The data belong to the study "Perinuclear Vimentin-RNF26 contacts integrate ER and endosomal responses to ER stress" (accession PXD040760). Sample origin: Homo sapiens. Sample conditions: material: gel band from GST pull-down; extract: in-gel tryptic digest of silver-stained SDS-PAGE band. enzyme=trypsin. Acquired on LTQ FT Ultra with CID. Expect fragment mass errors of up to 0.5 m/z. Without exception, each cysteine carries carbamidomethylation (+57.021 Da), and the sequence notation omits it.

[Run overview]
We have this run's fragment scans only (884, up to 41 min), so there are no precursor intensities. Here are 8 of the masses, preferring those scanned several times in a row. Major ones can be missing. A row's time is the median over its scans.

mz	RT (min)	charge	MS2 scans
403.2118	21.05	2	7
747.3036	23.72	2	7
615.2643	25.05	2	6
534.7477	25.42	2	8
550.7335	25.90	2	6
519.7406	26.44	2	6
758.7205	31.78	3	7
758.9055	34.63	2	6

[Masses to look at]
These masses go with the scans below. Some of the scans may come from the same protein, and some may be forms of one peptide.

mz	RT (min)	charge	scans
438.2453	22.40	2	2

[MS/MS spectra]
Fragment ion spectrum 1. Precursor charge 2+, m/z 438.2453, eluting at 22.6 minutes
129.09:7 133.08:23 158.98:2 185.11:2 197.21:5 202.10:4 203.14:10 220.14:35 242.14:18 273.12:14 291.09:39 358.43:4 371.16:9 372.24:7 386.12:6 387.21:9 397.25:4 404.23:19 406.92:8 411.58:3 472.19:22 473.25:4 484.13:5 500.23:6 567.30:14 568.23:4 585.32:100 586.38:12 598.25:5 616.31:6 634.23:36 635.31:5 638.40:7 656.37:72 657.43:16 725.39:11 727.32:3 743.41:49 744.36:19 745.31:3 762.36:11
Candidate sequences: {"LQETKEK": "low"}
Fragment ions:
404.23	y3
634.23	y5
762.36	y6
242.14	b2
371.16	b3
472.19	b4
129.09	y1-H2O
386.12	y3-H2O
387.21	y3-NH3
616.31	y5-H2O
473.25	b4 isotope
635.31	y5 isotope

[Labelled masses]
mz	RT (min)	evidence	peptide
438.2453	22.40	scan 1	LQETKEK (uncertain)